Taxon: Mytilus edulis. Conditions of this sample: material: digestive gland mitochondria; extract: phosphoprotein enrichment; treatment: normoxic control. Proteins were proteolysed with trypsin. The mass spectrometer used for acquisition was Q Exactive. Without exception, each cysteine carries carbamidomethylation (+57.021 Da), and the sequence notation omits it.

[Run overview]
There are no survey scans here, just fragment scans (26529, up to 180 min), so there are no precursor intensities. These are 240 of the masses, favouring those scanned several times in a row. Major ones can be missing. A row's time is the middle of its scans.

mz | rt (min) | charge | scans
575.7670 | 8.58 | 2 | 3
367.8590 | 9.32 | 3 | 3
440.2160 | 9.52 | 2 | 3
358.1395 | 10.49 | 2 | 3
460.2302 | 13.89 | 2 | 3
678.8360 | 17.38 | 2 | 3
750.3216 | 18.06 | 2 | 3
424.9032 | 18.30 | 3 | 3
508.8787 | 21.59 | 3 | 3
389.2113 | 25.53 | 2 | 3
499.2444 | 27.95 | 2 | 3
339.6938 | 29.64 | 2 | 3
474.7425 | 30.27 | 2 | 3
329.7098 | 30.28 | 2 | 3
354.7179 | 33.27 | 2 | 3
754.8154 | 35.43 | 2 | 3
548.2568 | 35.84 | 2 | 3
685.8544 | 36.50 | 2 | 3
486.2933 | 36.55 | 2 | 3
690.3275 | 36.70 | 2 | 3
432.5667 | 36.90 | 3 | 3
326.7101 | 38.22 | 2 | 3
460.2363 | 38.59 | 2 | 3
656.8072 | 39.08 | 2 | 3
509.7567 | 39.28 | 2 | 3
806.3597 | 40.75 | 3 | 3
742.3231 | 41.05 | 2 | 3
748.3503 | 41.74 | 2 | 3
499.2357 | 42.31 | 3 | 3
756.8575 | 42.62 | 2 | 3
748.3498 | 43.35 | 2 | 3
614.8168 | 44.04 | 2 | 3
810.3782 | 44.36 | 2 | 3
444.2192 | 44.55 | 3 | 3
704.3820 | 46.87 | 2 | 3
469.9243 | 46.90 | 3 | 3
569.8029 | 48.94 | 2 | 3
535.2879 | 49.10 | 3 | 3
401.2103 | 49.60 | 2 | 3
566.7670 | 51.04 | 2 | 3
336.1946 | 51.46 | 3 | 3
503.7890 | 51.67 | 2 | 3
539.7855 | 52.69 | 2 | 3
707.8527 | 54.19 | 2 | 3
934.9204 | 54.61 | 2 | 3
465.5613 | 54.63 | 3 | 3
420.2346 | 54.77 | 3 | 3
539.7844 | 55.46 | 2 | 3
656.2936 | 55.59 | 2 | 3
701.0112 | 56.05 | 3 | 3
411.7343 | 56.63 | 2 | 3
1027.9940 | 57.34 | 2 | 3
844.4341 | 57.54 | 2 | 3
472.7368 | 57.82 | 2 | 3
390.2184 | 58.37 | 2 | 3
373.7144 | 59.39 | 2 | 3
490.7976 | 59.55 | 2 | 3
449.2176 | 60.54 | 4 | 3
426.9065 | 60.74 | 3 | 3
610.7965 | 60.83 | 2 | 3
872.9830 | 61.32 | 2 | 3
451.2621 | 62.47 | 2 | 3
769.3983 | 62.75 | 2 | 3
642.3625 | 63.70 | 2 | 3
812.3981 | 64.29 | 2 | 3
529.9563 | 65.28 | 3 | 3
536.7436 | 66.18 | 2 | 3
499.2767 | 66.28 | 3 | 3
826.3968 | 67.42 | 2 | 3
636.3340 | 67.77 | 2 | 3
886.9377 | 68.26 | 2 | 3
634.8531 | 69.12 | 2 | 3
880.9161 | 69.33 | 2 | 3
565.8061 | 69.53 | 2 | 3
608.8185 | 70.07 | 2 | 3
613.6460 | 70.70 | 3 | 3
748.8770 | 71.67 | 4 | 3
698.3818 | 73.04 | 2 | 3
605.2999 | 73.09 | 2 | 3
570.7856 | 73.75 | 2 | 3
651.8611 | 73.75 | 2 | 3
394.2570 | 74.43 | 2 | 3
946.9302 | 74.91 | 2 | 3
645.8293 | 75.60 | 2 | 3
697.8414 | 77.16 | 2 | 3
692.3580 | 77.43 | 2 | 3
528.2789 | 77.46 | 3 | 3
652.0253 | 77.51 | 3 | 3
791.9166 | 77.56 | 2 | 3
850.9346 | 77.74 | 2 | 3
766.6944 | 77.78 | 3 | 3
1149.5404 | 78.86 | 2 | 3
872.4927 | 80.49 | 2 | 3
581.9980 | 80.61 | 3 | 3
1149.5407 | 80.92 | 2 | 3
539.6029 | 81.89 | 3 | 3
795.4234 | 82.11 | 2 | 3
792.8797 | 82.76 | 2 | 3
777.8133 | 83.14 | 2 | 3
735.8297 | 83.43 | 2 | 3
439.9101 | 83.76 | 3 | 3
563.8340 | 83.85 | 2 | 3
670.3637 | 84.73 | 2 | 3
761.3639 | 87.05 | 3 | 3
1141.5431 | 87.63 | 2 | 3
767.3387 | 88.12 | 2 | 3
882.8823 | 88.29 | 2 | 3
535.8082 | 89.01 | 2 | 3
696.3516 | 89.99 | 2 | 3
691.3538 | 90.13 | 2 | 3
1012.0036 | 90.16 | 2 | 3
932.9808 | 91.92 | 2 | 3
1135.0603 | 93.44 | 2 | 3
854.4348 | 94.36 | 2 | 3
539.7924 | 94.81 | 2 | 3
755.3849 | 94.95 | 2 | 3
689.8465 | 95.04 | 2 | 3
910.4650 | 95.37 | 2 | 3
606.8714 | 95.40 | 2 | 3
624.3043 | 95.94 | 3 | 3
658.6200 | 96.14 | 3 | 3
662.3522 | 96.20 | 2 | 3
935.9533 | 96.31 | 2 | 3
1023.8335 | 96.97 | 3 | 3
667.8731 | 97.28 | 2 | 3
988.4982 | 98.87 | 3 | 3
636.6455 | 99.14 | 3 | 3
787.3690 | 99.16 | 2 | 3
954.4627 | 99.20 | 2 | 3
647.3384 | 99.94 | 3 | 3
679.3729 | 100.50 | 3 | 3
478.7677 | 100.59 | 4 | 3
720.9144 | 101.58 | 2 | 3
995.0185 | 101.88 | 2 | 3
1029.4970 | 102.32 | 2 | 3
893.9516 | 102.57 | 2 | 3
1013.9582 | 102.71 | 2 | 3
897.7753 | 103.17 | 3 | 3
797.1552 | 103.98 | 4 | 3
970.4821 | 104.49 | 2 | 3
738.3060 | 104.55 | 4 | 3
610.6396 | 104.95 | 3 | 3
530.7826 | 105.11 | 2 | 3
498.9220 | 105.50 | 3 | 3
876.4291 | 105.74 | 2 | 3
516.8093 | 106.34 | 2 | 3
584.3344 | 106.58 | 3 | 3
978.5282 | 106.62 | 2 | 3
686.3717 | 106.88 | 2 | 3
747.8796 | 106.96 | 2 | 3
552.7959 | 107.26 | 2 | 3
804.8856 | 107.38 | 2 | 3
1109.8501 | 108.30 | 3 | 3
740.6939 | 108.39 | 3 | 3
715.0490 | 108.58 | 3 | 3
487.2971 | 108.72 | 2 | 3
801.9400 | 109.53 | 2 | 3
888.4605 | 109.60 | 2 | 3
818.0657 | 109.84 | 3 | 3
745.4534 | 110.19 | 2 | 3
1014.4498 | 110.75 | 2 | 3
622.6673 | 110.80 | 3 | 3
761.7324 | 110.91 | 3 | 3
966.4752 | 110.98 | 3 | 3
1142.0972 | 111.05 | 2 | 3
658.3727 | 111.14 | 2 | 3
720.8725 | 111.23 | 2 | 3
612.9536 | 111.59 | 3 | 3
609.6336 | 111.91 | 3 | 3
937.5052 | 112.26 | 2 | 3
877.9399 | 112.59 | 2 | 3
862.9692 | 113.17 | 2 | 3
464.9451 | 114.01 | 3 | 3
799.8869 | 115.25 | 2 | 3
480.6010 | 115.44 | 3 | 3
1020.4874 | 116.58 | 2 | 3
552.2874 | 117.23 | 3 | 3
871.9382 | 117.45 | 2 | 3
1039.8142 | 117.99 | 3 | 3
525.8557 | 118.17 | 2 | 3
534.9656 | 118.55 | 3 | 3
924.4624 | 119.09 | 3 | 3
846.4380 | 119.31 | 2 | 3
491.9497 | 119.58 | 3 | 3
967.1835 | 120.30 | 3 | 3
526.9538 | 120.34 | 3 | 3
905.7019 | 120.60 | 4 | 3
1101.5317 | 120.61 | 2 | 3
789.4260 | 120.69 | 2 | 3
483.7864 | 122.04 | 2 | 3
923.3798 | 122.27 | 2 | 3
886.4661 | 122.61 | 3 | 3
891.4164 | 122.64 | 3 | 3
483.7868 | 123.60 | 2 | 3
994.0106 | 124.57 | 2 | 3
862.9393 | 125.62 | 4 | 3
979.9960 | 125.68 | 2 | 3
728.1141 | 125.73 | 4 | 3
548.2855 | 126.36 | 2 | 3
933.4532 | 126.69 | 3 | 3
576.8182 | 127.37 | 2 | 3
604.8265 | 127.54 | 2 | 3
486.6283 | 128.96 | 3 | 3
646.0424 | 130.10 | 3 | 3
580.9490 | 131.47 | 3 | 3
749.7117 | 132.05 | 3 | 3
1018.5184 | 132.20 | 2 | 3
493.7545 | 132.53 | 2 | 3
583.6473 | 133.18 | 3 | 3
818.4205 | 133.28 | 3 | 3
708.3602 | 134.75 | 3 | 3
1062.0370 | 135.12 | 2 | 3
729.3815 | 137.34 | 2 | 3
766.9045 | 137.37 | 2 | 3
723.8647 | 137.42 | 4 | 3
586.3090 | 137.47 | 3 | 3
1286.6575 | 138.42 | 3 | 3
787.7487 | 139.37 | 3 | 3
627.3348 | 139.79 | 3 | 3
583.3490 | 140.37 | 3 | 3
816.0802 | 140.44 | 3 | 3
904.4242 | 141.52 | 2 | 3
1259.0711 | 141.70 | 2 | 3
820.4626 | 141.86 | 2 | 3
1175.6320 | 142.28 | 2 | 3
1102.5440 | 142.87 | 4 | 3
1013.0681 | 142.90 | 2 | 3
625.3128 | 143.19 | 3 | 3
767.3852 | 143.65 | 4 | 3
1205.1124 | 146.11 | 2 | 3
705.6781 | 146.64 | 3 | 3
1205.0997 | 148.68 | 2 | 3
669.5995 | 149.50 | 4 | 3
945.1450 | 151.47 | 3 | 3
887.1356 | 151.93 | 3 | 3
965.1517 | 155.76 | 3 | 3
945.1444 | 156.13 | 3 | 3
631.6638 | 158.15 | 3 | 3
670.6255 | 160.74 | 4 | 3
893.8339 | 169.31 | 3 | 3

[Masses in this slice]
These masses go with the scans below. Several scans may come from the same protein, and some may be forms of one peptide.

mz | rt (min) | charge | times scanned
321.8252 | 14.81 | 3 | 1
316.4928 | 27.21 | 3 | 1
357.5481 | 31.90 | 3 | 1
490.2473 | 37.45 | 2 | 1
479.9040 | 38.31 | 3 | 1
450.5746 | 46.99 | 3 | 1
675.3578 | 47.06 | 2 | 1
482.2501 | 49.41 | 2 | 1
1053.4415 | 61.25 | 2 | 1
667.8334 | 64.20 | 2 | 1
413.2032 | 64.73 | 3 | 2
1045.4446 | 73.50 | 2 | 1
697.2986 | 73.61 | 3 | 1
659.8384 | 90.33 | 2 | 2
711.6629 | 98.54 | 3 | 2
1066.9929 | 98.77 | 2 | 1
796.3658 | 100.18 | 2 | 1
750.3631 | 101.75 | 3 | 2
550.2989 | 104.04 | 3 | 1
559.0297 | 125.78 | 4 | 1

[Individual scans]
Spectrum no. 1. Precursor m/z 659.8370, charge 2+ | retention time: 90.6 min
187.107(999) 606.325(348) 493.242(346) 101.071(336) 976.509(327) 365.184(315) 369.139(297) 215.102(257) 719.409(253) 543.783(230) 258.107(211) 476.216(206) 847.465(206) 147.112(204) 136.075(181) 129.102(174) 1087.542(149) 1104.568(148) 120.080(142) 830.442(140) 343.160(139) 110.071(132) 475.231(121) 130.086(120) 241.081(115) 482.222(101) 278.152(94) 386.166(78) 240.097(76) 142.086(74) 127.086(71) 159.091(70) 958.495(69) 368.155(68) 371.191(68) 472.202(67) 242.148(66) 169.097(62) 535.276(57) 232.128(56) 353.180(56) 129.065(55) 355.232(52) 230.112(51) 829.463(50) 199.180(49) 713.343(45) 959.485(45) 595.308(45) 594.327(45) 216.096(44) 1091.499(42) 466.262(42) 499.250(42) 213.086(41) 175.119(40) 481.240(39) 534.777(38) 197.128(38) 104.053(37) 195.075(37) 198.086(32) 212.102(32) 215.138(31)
Fragment matches:
mz,ion
187.107,a2
606.325,y5
493.242,y4
101.071,Q immonium
976.509,y8
365.184,y3
215.102,b2
719.409,y6
543.783,y9-18(2+)
258.107,int(QE)
476.216,y4-17
847.465,y7
147.112,y1
129.102,y1-18
1087.542,y9-17
1104.568,y9
830.442,y7-17
343.160,b3
475.231,y4-18
130.086,y1-17
278.152,y2
386.166,int(QEQ)
240.097,int(QE-18)
958.495,y8-18
368.155,int(QEQ-18)
371.191,int(EQL)
472.202,b4
242.148,int(QL)
353.180,int(EQL-18)
355.232,int(QLI)
230.112,int(QE-28)
829.463,y7-18
713.343,b6
959.485,y8-17
216.096,int(QS)
499.250,int(QEQL)
104.053,M immonium
198.086,int(QS-18)
Best match: DVQEQLIQSMK
Probability correct: 99%
Runners-up: nothing close

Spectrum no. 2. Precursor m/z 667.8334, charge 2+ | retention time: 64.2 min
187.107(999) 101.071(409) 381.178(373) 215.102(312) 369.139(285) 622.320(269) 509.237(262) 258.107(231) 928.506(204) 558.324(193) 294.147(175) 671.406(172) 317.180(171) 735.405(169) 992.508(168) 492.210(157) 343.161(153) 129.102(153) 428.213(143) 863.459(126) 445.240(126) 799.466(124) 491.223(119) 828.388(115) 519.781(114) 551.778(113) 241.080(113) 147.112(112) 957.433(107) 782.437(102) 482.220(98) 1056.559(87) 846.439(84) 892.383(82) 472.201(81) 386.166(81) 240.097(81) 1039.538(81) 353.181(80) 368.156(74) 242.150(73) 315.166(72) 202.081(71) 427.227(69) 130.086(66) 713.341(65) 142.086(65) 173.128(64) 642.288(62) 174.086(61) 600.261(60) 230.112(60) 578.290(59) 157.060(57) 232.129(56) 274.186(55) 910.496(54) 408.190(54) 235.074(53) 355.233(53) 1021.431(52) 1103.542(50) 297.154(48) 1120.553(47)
Compared with scan 1, this peptide measures about 15.99 Da heavier. Shared peaks include that scan's b2, b3, b4, b6 and y1. Shifted by that mass: scan 1's y2 to 294.147, y3 to 381.178, y4 to 509.237, y5 to 622.320, y6 to 735.405.
Fragment matches:
mz,ion
187.107,a2
101.071,Q immonium
381.178,y3
215.102,b2
622.320,y5
509.237,y4
258.107,int(QE)
928.506,y8-64
558.324,y5-64
294.147,y2
671.406,y6-64
317.180,y3-64
735.405,y6
992.508,y8
492.210,y4-17
343.161,b3
129.102,y1-18
863.459,y7
445.240,y4-64
799.466,y7-64
491.223,y4-18
551.778,y9-18(2+)
147.112,y1
1056.559,y9-64
846.439,y7-17
472.201,b4
386.166,int(QEQ)
240.097,int(QE-18)
368.156,int(QEQ-18)
242.150,int(QL)
315.166,a3
130.086,y1-17
713.341,b6
600.261,b5
230.112,int(QE-28)
235.074,int(SM[Oxidation])
355.233,int(QLI)
1103.542,y9-17
1120.553,y9
Best match: DVQEQLIQSM[Oxidation]K
Probability correct: 99%
Runners-up: nothing close
Probably co-isolated: NSLESYSFNM[Oxidation]K (2+, m/z 668.30): b2 202.081, y3 408.190, y5 642.288, y7 892.383, y8 1021.431

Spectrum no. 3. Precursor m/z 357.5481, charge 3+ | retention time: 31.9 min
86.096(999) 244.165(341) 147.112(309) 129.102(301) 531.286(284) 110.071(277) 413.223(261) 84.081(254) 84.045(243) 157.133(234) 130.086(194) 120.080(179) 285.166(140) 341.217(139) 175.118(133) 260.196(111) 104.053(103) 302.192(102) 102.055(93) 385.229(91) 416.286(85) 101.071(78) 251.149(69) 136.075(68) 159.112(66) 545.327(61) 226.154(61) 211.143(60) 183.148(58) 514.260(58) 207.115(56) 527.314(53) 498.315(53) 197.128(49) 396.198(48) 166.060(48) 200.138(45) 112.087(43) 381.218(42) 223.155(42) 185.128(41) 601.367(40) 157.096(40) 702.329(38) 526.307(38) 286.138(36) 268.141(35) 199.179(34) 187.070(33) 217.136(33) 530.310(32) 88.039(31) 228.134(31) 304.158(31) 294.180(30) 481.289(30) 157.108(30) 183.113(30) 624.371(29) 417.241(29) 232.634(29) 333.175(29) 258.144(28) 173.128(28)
Fragment matches:
mz,ion
86.096,L/I immonium
147.112,y1
129.102,y1-18
413.223,b3
84.081,K-17 immonium
84.045,E-18 immonium
130.086,y1-17
285.166,b2
260.196,y2
102.055,E immonium
385.229,a3
416.286,y4
101.071,Q immonium
545.327,y5
207.115,b3(2+)
527.314,y5-18
498.315,a4
396.198,b3-17
112.087,R-17 immonium
526.307,b4
286.138,int(EGV)
268.141,b2-17
Best match: RQQLEGVLK
Probability correct: 99%
Runners-up: nothing close

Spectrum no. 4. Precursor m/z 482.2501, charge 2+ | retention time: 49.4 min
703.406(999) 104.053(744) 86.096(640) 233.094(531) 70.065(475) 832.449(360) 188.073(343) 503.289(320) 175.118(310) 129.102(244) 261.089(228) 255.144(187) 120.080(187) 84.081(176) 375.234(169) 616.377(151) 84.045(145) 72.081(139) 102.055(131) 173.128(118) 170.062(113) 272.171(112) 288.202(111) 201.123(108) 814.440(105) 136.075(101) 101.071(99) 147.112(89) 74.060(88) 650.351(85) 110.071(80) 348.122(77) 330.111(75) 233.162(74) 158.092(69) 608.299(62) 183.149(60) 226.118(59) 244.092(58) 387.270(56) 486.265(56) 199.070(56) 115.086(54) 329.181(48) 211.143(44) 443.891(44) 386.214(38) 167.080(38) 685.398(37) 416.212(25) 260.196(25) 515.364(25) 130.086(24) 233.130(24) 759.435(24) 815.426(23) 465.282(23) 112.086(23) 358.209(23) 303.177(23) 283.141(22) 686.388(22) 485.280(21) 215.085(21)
Fragment matches:
mz,ion
703.406,y6
104.053,M immonium
86.096,L/I immonium
233.094,a2
832.449,y7
503.289,y4
175.118,y1
261.089,b2
375.234,y3
616.377,y5
84.045,E-18 immonium
102.055,E immonium
173.128,int(SL-28)
288.202,y2
201.123,int(SL)
814.440,y7-18
101.071,Q immonium
348.122,b3
330.111,b3-18
158.092,y1-17
486.265,y4-17
329.181,int(SLQ)
685.398,y6-18
416.212,int(SLQS)
815.426,y7-17
112.086,R-17 immonium
358.209,y3-17
485.280,y4-18
Best match: MESLQSIR
Probability correct: 99%
Runners-up: nothing close

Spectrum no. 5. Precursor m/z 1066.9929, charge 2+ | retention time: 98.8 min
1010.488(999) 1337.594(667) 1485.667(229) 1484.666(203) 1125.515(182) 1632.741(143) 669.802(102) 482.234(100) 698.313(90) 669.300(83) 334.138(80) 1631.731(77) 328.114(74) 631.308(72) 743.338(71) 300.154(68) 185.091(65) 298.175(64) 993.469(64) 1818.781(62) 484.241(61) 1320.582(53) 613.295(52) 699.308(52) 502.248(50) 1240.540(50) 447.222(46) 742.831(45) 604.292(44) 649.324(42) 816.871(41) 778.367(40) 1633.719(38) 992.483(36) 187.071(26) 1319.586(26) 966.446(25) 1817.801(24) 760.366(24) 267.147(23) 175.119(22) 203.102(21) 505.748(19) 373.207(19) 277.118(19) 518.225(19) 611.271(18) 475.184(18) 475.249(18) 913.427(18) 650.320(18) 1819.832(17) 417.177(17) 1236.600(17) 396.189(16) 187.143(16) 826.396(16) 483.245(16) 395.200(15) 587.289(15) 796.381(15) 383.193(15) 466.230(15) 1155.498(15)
Fragment matches:
mz,ion
1010.488,y9
1337.594,y12
1485.667,y13+i
1484.666,y13
1125.515,y10
1632.741,y14+i
669.802,y12(2+)+i
482.234,y4
698.313,y6
669.300,y12(2+)
334.138,int(GEF)
1631.731,y14
328.114,int(PDD)
631.308,b6-18
743.338,y13(2+)+i
300.154,int(LGE)
185.091,b2-18
298.175,b3-18
993.469,y9-17
484.241,b5-18
1320.582,y12-17
502.248,b5
1240.540,y11
447.222,int(LGEF)
742.831,y13(2+)
649.324,b6
778.367,b7-18
1633.719,b15-18
992.483,y9-18
187.071,int(GE)
1319.586,y12-18
1817.801,y16
175.119,y1
203.102,b2
505.748,y9(2+)
373.207,b4
277.118,int(EF)
611.271,y5
475.184,int(FPDD)
913.427,y8
826.396,y7
395.200,y3
796.381,b7
Best match: TTLGEFFPDDPSKSESYGR
Probability correct: 99%
Runners-up: nothing close

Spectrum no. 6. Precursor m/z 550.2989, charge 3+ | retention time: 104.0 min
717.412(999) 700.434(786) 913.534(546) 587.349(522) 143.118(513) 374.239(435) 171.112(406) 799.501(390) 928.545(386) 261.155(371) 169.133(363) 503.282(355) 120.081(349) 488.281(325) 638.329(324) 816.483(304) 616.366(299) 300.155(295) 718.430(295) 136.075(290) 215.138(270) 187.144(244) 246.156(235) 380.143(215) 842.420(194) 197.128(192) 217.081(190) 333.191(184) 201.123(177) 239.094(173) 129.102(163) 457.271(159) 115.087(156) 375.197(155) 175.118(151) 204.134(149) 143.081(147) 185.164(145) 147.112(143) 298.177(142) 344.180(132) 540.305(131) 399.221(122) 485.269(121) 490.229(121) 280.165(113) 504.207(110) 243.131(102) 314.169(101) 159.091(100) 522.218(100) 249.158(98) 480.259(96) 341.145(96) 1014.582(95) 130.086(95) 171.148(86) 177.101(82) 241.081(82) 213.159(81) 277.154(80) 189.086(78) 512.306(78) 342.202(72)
Fragment matches:
mz,ion
717.412,y7
913.534,y9
374.239,y4
261.155,y3
503.282,y5
816.483,y8
616.366,y6
300.155,int(ELG)
136.075,Y immonium
380.143,int(SEY)
129.102,y1-18
457.271,y9(2+)
115.087,a2
204.134,y2
143.081,b2
147.112,y1
298.177,int(TPV)
344.180,int(TLE)
540.305,int(PVTLE)
399.221,int(TPVT)
485.269,y5-18
280.165,int(TPV-18)
504.207,b5-18
522.218,b5
341.145,b4-18
1014.582,y10
130.086,y1-17
Best match: AASEYLTPVTLELGGK
Probability correct: 99%
Runners-up: nothing close

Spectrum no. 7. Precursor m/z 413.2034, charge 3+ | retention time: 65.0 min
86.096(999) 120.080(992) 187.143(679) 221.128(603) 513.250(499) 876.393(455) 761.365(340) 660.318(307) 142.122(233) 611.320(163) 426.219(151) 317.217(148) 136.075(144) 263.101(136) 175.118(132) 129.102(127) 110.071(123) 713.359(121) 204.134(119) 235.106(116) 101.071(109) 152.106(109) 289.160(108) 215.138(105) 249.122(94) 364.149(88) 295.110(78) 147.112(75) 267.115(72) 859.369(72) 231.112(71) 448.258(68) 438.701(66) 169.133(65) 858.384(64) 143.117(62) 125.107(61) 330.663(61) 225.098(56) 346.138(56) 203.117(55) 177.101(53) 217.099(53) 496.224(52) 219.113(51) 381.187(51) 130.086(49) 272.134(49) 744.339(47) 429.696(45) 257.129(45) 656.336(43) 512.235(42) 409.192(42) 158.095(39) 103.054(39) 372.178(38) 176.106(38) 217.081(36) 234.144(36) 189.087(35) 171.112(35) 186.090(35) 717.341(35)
Fragment matches:
mz,ion
86.096,L/I immonium
120.080,F immonium
187.143,a2
221.128,int(TF-28)
513.250,y4
876.393,y7
761.365,y6
660.318,y5
426.219,y3
263.101,int(FD)
175.118,y1
110.071,H immonium
235.106,int(FS)
289.160,y2
215.138,b2
249.122,int(TF)
364.149,int(TFD)
859.369,y7-17
231.112,int(TF-18)
438.701,y7(2+)
858.384,y7-18
330.663,y5(2+)
225.098,int(SH)
346.138,int(TFD-18)
496.224,y4-17
381.187,y6(2+)
272.134,y2-17
744.339,y6-17
429.696,y7-18(2+)
257.129,y4(2+)
512.235,y8(2+)
409.192,y3-17
372.178,y6-18(2+)
217.081,int(DT)
189.087,int(DT-28)
Best match: LTFDTFSHNR
Probability correct: 99%
Runners-up: nothing close

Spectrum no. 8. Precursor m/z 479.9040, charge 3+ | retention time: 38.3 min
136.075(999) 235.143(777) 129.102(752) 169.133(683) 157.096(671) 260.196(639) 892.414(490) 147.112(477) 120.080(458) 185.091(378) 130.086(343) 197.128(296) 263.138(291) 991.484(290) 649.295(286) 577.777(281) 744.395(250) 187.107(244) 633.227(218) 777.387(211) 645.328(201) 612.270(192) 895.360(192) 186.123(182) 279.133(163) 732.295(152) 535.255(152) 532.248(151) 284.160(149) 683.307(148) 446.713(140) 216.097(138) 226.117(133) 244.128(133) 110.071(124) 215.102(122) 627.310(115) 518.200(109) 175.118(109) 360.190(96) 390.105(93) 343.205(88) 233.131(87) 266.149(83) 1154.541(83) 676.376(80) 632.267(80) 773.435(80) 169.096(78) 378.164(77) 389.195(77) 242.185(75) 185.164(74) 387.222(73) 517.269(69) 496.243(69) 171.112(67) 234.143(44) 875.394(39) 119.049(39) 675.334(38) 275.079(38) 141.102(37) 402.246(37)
Fragment matches:
mz,ion
136.075,Y immonium
235.143,int(VY-28)
129.102,y1-18
169.133,int(PV-28)
157.096,a2
260.196,y2
892.414,y7
147.112,y1
185.091,b2
130.086,y1-17
197.128,int(PV)
263.138,int(VY)
991.484,y8
649.295,y5
577.777,y9(2+)
187.107,int(VD-28)
777.387,y6
535.255,y4
532.248,b9(2+)
284.160,b3
446.713,y7(2+)
244.128,int(DK)
215.102,int(VD)
627.310,y10(2+)
518.200,int(DKNC)
360.190,int(PVY)
390.105,int(NCD)
266.149,b3-18
1154.541,y9
632.267,y5-17
378.164,int(YVD)
389.195,y6(2+)
242.185,y2-18
496.243,y8(2+)
875.394,y7-17
275.079,int(NC)
Best match: SPVYVDKNCDLK
Probability correct: 99%
Runners-up: nothing close

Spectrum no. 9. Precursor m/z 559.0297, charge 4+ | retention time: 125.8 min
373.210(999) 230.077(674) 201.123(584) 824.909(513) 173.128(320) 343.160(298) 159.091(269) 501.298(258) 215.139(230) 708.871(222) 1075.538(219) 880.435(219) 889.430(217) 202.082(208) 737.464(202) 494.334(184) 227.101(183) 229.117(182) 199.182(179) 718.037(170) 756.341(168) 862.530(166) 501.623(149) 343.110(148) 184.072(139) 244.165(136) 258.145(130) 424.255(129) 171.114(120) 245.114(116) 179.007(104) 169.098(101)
Fragment matches:
mz,ion
373.210,y3
230.077,b2
201.123,int(DL-28)
824.909,y13(2+)
343.160,b3
159.091,W immonium
501.298,y4
708.871,y11(2+)
880.435,y14-18(2+)
889.430,y14(2+)
202.082,a2
227.101,int(PE)
229.117,int(DL)
258.145,y2-18
Best match: NDLIETMNNLKEWMKPEK
Probability correct: 90%
Runners-up: nothing close

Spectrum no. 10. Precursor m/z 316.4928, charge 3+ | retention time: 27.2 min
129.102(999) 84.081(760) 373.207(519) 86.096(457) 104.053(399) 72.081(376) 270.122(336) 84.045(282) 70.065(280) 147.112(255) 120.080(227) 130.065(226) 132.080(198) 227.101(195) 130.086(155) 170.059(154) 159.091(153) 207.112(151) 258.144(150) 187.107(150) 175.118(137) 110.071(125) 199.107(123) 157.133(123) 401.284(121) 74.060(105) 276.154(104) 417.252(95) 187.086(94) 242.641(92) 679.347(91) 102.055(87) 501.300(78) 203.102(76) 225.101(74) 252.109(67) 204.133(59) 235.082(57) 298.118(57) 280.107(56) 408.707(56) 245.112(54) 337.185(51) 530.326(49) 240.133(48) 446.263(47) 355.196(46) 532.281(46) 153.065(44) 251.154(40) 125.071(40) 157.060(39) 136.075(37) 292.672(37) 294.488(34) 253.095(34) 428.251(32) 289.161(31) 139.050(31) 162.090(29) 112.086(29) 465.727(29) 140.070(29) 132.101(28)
Fragment matches:
mz,ion
129.102,y1-18
84.081,K-17 immonium
373.207,y3
104.053,M immonium
84.045,E-18 immonium
70.065,P immonium
147.112,y1
130.086,y1-17
159.091,W immonium
258.144,y2-18
187.107,y3(2+)
74.060,y1(2+)
276.154,y2
242.641,y4-17(2+)
102.055,a1
501.300,y4
298.118,b2-18
355.196,y3-18
251.154,y4(2+)
Best match: EWMKPEK
Probability correct: 95%
Runners-up: nothing close

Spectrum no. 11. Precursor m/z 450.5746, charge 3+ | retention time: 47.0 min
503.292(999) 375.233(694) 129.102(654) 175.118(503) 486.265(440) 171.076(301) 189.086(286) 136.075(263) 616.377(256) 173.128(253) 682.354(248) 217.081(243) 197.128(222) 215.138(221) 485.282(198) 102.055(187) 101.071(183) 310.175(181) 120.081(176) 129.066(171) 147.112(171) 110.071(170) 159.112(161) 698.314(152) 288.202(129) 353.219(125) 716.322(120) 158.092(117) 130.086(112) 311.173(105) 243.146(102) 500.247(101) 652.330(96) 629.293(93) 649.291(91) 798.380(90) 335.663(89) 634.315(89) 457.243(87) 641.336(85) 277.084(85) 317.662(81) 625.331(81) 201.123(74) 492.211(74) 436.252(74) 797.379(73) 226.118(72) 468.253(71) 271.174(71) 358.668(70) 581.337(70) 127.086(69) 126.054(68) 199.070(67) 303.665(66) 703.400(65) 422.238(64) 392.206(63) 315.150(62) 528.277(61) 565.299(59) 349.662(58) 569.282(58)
Against scan 4, this peptide measures about 386.22 Da heavier. The peaks in common include that scan's y1, y2, y3, y4, y5 and y6.
Fragment matches:
mz,ion
503.292,y4
375.233,y3
175.118,y1
486.265,y4-17
189.086,int(ES-28)
616.377,y5
173.128,int(SL-28)
217.081,int(ES)
215.138,a2
485.282,y4-18
102.055,a1
101.071,Q immonium
288.202,y2
353.219,b3-18
716.322,b6-18
158.092,y1-17
243.146,y4-18(2+)
500.247,b4-18
629.293,b5-18
277.084,int(M[Oxidation]E)
201.123,int(SL)
492.211,int(KM[Oxidation]ES)
271.174,y2-17
358.668,b6-18(2+)
199.070,int(ES-18)
703.400,y6
315.150,b5-18(2+)
Best match: ELKM[Oxidation]ESLQSIR
Probability correct: 99%
Runners-up: nothing close

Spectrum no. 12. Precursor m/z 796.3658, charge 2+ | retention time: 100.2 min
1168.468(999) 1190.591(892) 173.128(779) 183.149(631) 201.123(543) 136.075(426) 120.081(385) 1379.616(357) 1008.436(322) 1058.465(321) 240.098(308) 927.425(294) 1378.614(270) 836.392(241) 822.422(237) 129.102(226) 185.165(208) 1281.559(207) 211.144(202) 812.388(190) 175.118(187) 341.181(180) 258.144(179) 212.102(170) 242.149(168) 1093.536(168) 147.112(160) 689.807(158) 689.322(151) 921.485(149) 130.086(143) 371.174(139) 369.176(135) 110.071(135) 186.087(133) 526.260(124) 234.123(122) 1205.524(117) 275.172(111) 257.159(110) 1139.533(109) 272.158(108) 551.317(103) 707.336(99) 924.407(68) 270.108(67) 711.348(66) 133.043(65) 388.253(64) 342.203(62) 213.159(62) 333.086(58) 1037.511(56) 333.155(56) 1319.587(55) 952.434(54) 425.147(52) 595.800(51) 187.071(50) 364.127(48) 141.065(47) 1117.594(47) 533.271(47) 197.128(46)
Fragment matches:
mz,ion
173.128,a2
201.123,b2
136.075,Y immonium
120.081,F immonium
1058.465,y8
927.425,y7
129.102,y1-18
812.388,y6
258.144,y2-17
147.112,y1
130.086,y1-17
369.176,b4-17
1205.524,y9
275.172,y2
257.159,y2-18
272.158,b3
551.317,y4
711.348,y5
133.043,C(cam) immonium
388.253,y3
333.155,int(ANF)
1319.587,y10
425.147,int(TCY)
533.271,b5
Best match: SLANFMDTCYIQK picked at isotope +1
Probability correct: 99%
Runners-up: nothing close

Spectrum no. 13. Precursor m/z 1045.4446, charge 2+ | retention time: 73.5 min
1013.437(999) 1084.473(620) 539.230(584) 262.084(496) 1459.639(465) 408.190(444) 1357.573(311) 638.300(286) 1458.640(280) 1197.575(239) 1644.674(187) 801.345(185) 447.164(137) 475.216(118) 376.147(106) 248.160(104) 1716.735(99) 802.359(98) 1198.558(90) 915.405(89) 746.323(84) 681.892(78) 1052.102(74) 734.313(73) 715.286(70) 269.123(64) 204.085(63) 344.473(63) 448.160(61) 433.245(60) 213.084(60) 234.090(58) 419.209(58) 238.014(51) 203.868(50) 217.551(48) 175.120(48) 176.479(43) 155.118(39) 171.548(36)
Fragment matches:
mz,ion
1013.437,y8
1084.473,y9
539.230,y4
262.084,b2
1459.639,y12+i
408.190,y3
1357.573,y11
638.300,y5
1458.640,y12
447.164,b4
475.216,int(PDYV)
376.147,int(PDY)
248.160,y2
715.286,b7-18
213.084,int(PD)
234.090,a2
Best match: TCNAGQTCIAPDYVMCTK
Probability correct: 99%
Runners-up: nothing close

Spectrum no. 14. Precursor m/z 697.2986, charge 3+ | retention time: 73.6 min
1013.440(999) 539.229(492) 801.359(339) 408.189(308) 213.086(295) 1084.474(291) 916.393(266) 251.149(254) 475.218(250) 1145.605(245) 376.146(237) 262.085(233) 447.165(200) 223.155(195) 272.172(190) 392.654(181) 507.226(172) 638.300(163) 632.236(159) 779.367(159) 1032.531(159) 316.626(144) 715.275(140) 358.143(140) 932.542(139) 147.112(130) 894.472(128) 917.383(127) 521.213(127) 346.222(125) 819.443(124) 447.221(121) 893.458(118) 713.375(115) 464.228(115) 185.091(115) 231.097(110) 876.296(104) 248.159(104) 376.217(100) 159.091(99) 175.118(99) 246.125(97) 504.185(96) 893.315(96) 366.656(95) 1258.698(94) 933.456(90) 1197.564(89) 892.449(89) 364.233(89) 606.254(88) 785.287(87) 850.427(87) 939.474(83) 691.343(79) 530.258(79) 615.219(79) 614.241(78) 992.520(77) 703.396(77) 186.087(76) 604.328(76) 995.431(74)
The same neutral mass as scan 13, at another charge and at about the same time. The peaks in common include scan 13's b2, b4, y2, y3, y4, y5, y8 and y9.
Fragment matches:
mz,ion
1013.440,y8
539.229,y4
801.359,y6
408.189,y3
213.086,int(PD)
1084.474,y9
916.393,y7
475.218,int(PDYV)
376.146,int(PDY)
262.085,b2
447.165,b4
507.226,y8(2+)
638.300,y5
632.236,b6
715.275,b7-18
147.112,y1
521.213,y4-18
185.091,int(PD-28)
876.296,b8-17
248.159,y2
504.185,b5
893.315,b8
1197.564,y10
606.254,int(PDYVM)
615.219,b6-17
614.241,b6-18
186.087,int(NA)
995.431,y8-18
Best match: TCNAGQTCIAPDYVMCTK
Probability correct: 99%
Runners-up: nothing close

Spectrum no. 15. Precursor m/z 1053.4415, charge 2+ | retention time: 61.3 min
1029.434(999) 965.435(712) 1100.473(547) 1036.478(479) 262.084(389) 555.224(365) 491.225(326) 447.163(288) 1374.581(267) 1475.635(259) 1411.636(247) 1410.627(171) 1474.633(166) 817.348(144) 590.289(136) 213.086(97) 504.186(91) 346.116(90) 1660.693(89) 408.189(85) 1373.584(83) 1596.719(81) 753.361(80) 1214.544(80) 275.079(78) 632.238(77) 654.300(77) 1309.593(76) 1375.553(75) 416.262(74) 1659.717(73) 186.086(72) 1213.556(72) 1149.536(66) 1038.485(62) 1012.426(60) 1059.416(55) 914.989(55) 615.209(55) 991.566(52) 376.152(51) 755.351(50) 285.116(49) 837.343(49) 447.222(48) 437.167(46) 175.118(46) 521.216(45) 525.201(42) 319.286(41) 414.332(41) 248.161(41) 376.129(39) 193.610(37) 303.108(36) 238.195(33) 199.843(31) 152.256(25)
Against scan 13, this peptide measures about 15.99 Da heavier. The peaks in common include that scan's b2, b4, y2 and y3. Shifted by that mass: that scan's y4 to 555.224, y5 to 654.300, y8 to 1029.434, y9 to 1100.473, y11 to 1373.584.
Fragment matches:
mz,ion
1029.434,y8
965.435,y8-64
1100.473,y9
1036.478,y9-64
262.084,b2
555.224,y4
491.225,y4-64
447.163,b4
1475.635,y12+i
1411.636,y12-64+i
1410.627,y12-64
1474.633,y12
817.348,y6
213.086,int(PD)
504.186,b5
346.116,int(CNA)
408.189,y3
1373.584,y11
753.361,y6-64
275.079,int(CN)
632.238,b6
654.300,y5
1309.593,y11-64
1659.717,y14
186.086,int(NA)
1213.556,y10
615.209,b6-17
376.152,int(PDY)
525.201,int(DYVM[Oxidation])
248.161,y2
376.129,b3
Best match: TCNAGQTCIAPDYVM[Oxidation]CTK
Probability correct: 99%
Runners-up: nothing close

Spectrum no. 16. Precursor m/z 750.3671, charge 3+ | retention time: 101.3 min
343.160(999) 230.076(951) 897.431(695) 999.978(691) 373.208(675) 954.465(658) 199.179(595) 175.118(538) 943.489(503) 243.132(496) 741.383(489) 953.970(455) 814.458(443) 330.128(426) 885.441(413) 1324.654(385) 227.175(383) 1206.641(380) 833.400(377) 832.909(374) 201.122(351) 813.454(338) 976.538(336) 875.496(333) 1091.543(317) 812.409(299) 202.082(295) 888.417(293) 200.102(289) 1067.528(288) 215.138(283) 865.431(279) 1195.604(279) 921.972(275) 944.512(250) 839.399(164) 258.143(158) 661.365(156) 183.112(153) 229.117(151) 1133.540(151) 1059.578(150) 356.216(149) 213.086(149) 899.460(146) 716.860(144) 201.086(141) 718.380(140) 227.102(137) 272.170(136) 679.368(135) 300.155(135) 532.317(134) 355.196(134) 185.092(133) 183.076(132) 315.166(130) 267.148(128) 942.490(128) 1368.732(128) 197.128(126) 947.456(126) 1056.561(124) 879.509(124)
Against scan 9, this peptide measures about 15.99 Da heavier. The peaks in common include that scan's b2, b3 and y3. Shifted by that mass, divided by the ion's charge: scan 9's y11(2+) to 716.860, y13(2+) to 832.909, y14(2+) to 897.431.
Fragment matches:
mz,ion
343.160,b3
230.076,b2
897.431,y14(2+)
373.208,y3
954.465,y15(2+)+i
953.970,y15(2+)
832.909,y13(2+)
1091.543,y8
202.082,a2
888.417,y14-18(2+)
865.431,y14-64(2+)
921.972,y15-64(2+)
258.143,y2-18
356.216,int(LIE)
899.460,y7-64
716.860,y11(2+)
355.196,y3-18
315.166,a3
Best match: NDLIETMNNLKEWM[Oxidation]KPEK
Probability correct: 70%
Runners-up: NDLIETM[Oxidation]NNLKEWMKPEK (20%)
The site of the modification is ambiguous.

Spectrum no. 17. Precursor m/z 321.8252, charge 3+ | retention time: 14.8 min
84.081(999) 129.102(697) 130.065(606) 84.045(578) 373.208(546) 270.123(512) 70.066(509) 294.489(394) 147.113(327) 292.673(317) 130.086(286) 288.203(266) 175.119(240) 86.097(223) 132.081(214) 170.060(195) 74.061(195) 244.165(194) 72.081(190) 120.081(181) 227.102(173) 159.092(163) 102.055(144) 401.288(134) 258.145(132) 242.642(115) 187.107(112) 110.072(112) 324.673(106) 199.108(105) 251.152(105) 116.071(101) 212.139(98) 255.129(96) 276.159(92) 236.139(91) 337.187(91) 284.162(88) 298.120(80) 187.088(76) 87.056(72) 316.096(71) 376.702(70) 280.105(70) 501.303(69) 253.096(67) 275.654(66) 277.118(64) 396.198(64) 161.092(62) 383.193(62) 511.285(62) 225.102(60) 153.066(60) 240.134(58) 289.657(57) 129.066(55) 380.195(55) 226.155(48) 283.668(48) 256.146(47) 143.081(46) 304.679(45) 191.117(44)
Compared with scan 10, the neutral mass is about 16.00 Da heavier. Shared peaks include scan 10's y1, y1(2+), y3, y3(2+), y4 and y4(2+).
Fragment matches:
mz,ion
84.081,K-17 immonium
129.102,y1-18
84.045,E-18 immonium
373.208,y3
70.066,P immonium
147.113,y1
292.673,y5-64(2+)
130.086,y1-17
74.061,y1(2+)
159.092,W immonium
102.055,a1
258.145,y2-18
242.642,y4-17(2+)
187.107,y3(2+)
324.673,y5(2+)
251.152,y4(2+)
298.120,b2-18
501.303,y4
Best match: EWM[Oxidation]KPEK
Probability correct: 99%
Runners-up: nothing close

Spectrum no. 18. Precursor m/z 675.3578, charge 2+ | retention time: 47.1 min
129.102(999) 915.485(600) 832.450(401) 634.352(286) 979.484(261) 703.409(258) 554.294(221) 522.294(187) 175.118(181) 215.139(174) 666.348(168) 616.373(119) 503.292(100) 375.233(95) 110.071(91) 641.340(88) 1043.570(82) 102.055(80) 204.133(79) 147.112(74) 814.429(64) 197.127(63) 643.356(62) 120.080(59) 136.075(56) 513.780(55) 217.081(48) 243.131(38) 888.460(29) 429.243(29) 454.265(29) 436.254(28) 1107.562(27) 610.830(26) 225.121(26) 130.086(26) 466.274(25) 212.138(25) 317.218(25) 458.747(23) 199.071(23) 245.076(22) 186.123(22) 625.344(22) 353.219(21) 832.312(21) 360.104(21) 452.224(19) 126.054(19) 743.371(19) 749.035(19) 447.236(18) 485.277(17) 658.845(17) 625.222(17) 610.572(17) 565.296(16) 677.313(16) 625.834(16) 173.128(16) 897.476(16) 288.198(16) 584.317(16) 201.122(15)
The same neutral mass as scan 11, at another charge and at about the same time. Recurring here: that scan's y1, y2, y3, y4, y5 and y6.
Fragment matches:
mz,ion
915.485,y8-64
832.450,y7
979.484,y8
703.409,y6
554.294,y9(2+)
522.294,y9-64(2+)
175.118,y1
215.139,a2
666.348,p-18(2+)
616.373,y5
503.292,y4
375.233,y3
102.055,a1
814.429,y7-18
643.356,p-64(2+)
243.131,b2
454.265,b4-64
1107.562,y9
610.830,y10(2+)
225.121,b2-18
353.219,b3-18
485.277,y4-18
288.198,y2
Best match: ELKM[Oxidation]ESLQSIR
Probability correct: 99%
Runners-up: nothing close

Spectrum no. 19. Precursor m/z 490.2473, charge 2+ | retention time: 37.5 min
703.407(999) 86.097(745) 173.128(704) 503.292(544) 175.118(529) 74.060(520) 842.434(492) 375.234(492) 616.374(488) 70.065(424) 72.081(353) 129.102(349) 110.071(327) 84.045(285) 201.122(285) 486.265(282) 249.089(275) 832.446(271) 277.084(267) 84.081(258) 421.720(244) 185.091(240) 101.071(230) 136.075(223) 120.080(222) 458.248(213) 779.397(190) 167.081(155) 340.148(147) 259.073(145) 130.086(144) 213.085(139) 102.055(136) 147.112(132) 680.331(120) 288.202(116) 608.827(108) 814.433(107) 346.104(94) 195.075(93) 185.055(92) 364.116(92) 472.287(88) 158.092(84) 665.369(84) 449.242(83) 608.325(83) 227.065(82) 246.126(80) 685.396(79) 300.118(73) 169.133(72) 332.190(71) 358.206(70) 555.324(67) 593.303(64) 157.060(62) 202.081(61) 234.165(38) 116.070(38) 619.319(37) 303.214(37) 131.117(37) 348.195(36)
Relative to scan 4, the neutral mass is about 15.99 Da heavier. Shared peaks include that scan's y1, y2, y3, y4, y5, y6 and y7. Moved by the same mass: that scan's b2 to 277.084, b3 to 364.116.
Fragment matches:
mz,ion
703.407,y6
86.097,L/I immonium
173.128,int(SL-28)
503.292,y4
175.118,y1
375.234,y3
616.374,y5
84.045,E-18 immonium
201.122,int(SL)
486.265,y4-17
249.089,a2
832.446,y7
277.084,b2
101.071,Q immonium
458.248,p-64(2+)
259.073,b2-18
213.085,b2-64
102.055,E immonium
288.202,y2
814.433,y7-18
346.104,b3-18
364.116,b3
158.092,y1-17
685.396,y6-18
300.118,b3-64
358.206,y3-17
Best match: M[Oxidation]ESLQSIR
Probability correct: 99%
Runners-up: nothing close

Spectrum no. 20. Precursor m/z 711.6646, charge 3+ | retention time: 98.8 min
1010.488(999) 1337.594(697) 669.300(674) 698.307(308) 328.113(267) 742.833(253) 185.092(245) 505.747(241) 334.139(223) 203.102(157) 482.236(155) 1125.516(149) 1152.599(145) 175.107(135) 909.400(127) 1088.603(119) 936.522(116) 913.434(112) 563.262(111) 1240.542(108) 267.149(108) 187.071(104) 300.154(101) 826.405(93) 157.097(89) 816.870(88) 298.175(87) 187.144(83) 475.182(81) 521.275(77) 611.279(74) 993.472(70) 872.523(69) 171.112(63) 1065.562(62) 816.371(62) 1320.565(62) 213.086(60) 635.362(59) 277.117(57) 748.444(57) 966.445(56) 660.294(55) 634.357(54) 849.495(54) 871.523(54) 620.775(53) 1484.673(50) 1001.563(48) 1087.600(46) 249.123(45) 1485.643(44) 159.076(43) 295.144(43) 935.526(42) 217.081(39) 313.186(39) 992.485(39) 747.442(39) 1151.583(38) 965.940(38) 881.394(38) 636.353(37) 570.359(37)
Same neutral mass as scan 5, in a different charge state and at about the same time. Shared peaks include that scan's y9, y9(2+), y10, y11, y12, y12(2+), y13 and y13(2+).
Fragment matches:
mz,ion
1010.488,y9
1337.594,y12
669.300,y12(2+)
698.307,y6
328.113,int(PDD)
742.833,y13(2+)
185.092,b2-18
505.747,y9(2+)
334.139,int(GEF)
203.102,b2
482.236,y4
1125.516,y10
175.107,a2
909.400,y16(2+)
913.434,y8
563.262,y10(2+)
1240.542,y11
267.149,int(FF-28)
187.071,int(GE)
300.154,int(LGE)
826.405,y7
816.870,y14(2+)+i
298.175,b3-18
475.182,int(FPDD)
611.279,y5
171.112,int(LG)
816.371,y14(2+)
1320.565,y12-17
213.086,int(PD)
277.117,int(EF)
966.445,y17(2+)+i
660.294,y12-18(2+)
620.775,y11(2+)
1484.673,y13
249.123,int(EF-28)
159.076,int(GE-28)
295.144,int(FF)
217.081,int(SE)
313.186,int(PSK)
992.485,y9-18
965.940,y17(2+)
Best match: TTLGEFFPDDPSKSESYGR
Probability correct: 99%
Runners-up: nothing close
Probably co-isolated: VGLSESTLLNM[Oxidation]LK (2+, m/z 710.89): b2 157.097, y4 521.275, y5 634.357, y6 747.442, y8 935.526

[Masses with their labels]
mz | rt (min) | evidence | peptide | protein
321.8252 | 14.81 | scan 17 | EWM[Oxidation]KPEK | Aldehyde dehydrogenase (A0A8S3PSQ1)
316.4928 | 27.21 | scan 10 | EWMKPEK | Aldehyde dehydrogenase (A0A8S3PSQ1)
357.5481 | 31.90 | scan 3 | RQQLEGVLK | Aldehyde dehydrogenase (A0A8S3PSQ1)
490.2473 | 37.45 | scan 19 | M[Oxidation]ESLQSIR | Aldehyde dehydrogenase (A0A8S3PSQ1)
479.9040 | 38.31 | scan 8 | SPVYVDKNCDLK | Aldehyde dehydrogenase (A0A8S3PSQ1)
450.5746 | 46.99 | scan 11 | ELKM[Oxidation]ESLQSIR | Aldehyde dehydrogenase (A0A8S3PSQ1)
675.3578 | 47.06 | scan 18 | ELKM[Oxidation]ESLQSIR | Aldehyde dehydrogenase (A0A8S3PSQ1)
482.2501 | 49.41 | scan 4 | MESLQSIR | Aldehyde dehydrogenase (A0A8S3PSQ1)
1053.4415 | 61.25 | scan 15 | TCNAGQTCIAPDYVM[Oxidation]CTK | Aldehyde dehydrogenase (A0A8S3PSQ1)
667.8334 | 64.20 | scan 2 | DVQEQLIQSM[Oxidation]K | Aldehyde dehydrogenase (A0A8S3PSQ1)
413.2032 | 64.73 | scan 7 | LTFDTFSHNR | Aldehyde dehydrogenase (A0A8S3PSQ1)
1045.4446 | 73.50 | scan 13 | TCNAGQTCIAPDYVMCTK | Aldehyde dehydrogenase (A0A8S3PSQ1)
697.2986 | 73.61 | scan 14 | TCNAGQTCIAPDYVMCTK | Aldehyde dehydrogenase (A0A8S3PSQ1)
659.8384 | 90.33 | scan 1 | DVQEQLIQSMK | Aldehyde dehydrogenase (A0A8S3PSQ1)
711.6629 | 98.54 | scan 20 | TTLGEFFPDDPSKSESYGR | Aldehyde dehydrogenase (A0A8S3PSQ1)
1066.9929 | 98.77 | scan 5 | TTLGEFFPDDPSKSESYGR | Aldehyde dehydrogenase (A0A8S3PSQ1)
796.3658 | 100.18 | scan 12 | SLANFMDTCYIQK picked at isotope +1 | Aldehyde dehydrogenase (A0A8S3PSQ1)
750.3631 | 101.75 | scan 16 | NDLIETMNNLKEWM[Oxidation]KPEK (site uncertain) | Aldehyde dehydrogenase (A0A8S3PSQ1)
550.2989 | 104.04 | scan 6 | AASEYLTPVTLELGGK | Aldehyde dehydrogenase (A0A8S3PSQ1)
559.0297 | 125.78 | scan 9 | NDLIETMNNLKEWMKPEK | Aldehyde dehydrogenase (A0A8S3PSQ1)

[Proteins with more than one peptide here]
- Scans 1, 2, 3, 4, 5, 6, 7, 8, 9, 10, 11, 12, 13, 14, 15, 16, 17, 18, 19 and 20: 12 peptides of Aldehyde dehydrogenase (MEDL_233, A0A8S3PSQ1). These scans cover residues 27-35, 69-86, 90-102, 238-265, 276-323, 451-460 and 466-476 of its 532 residues.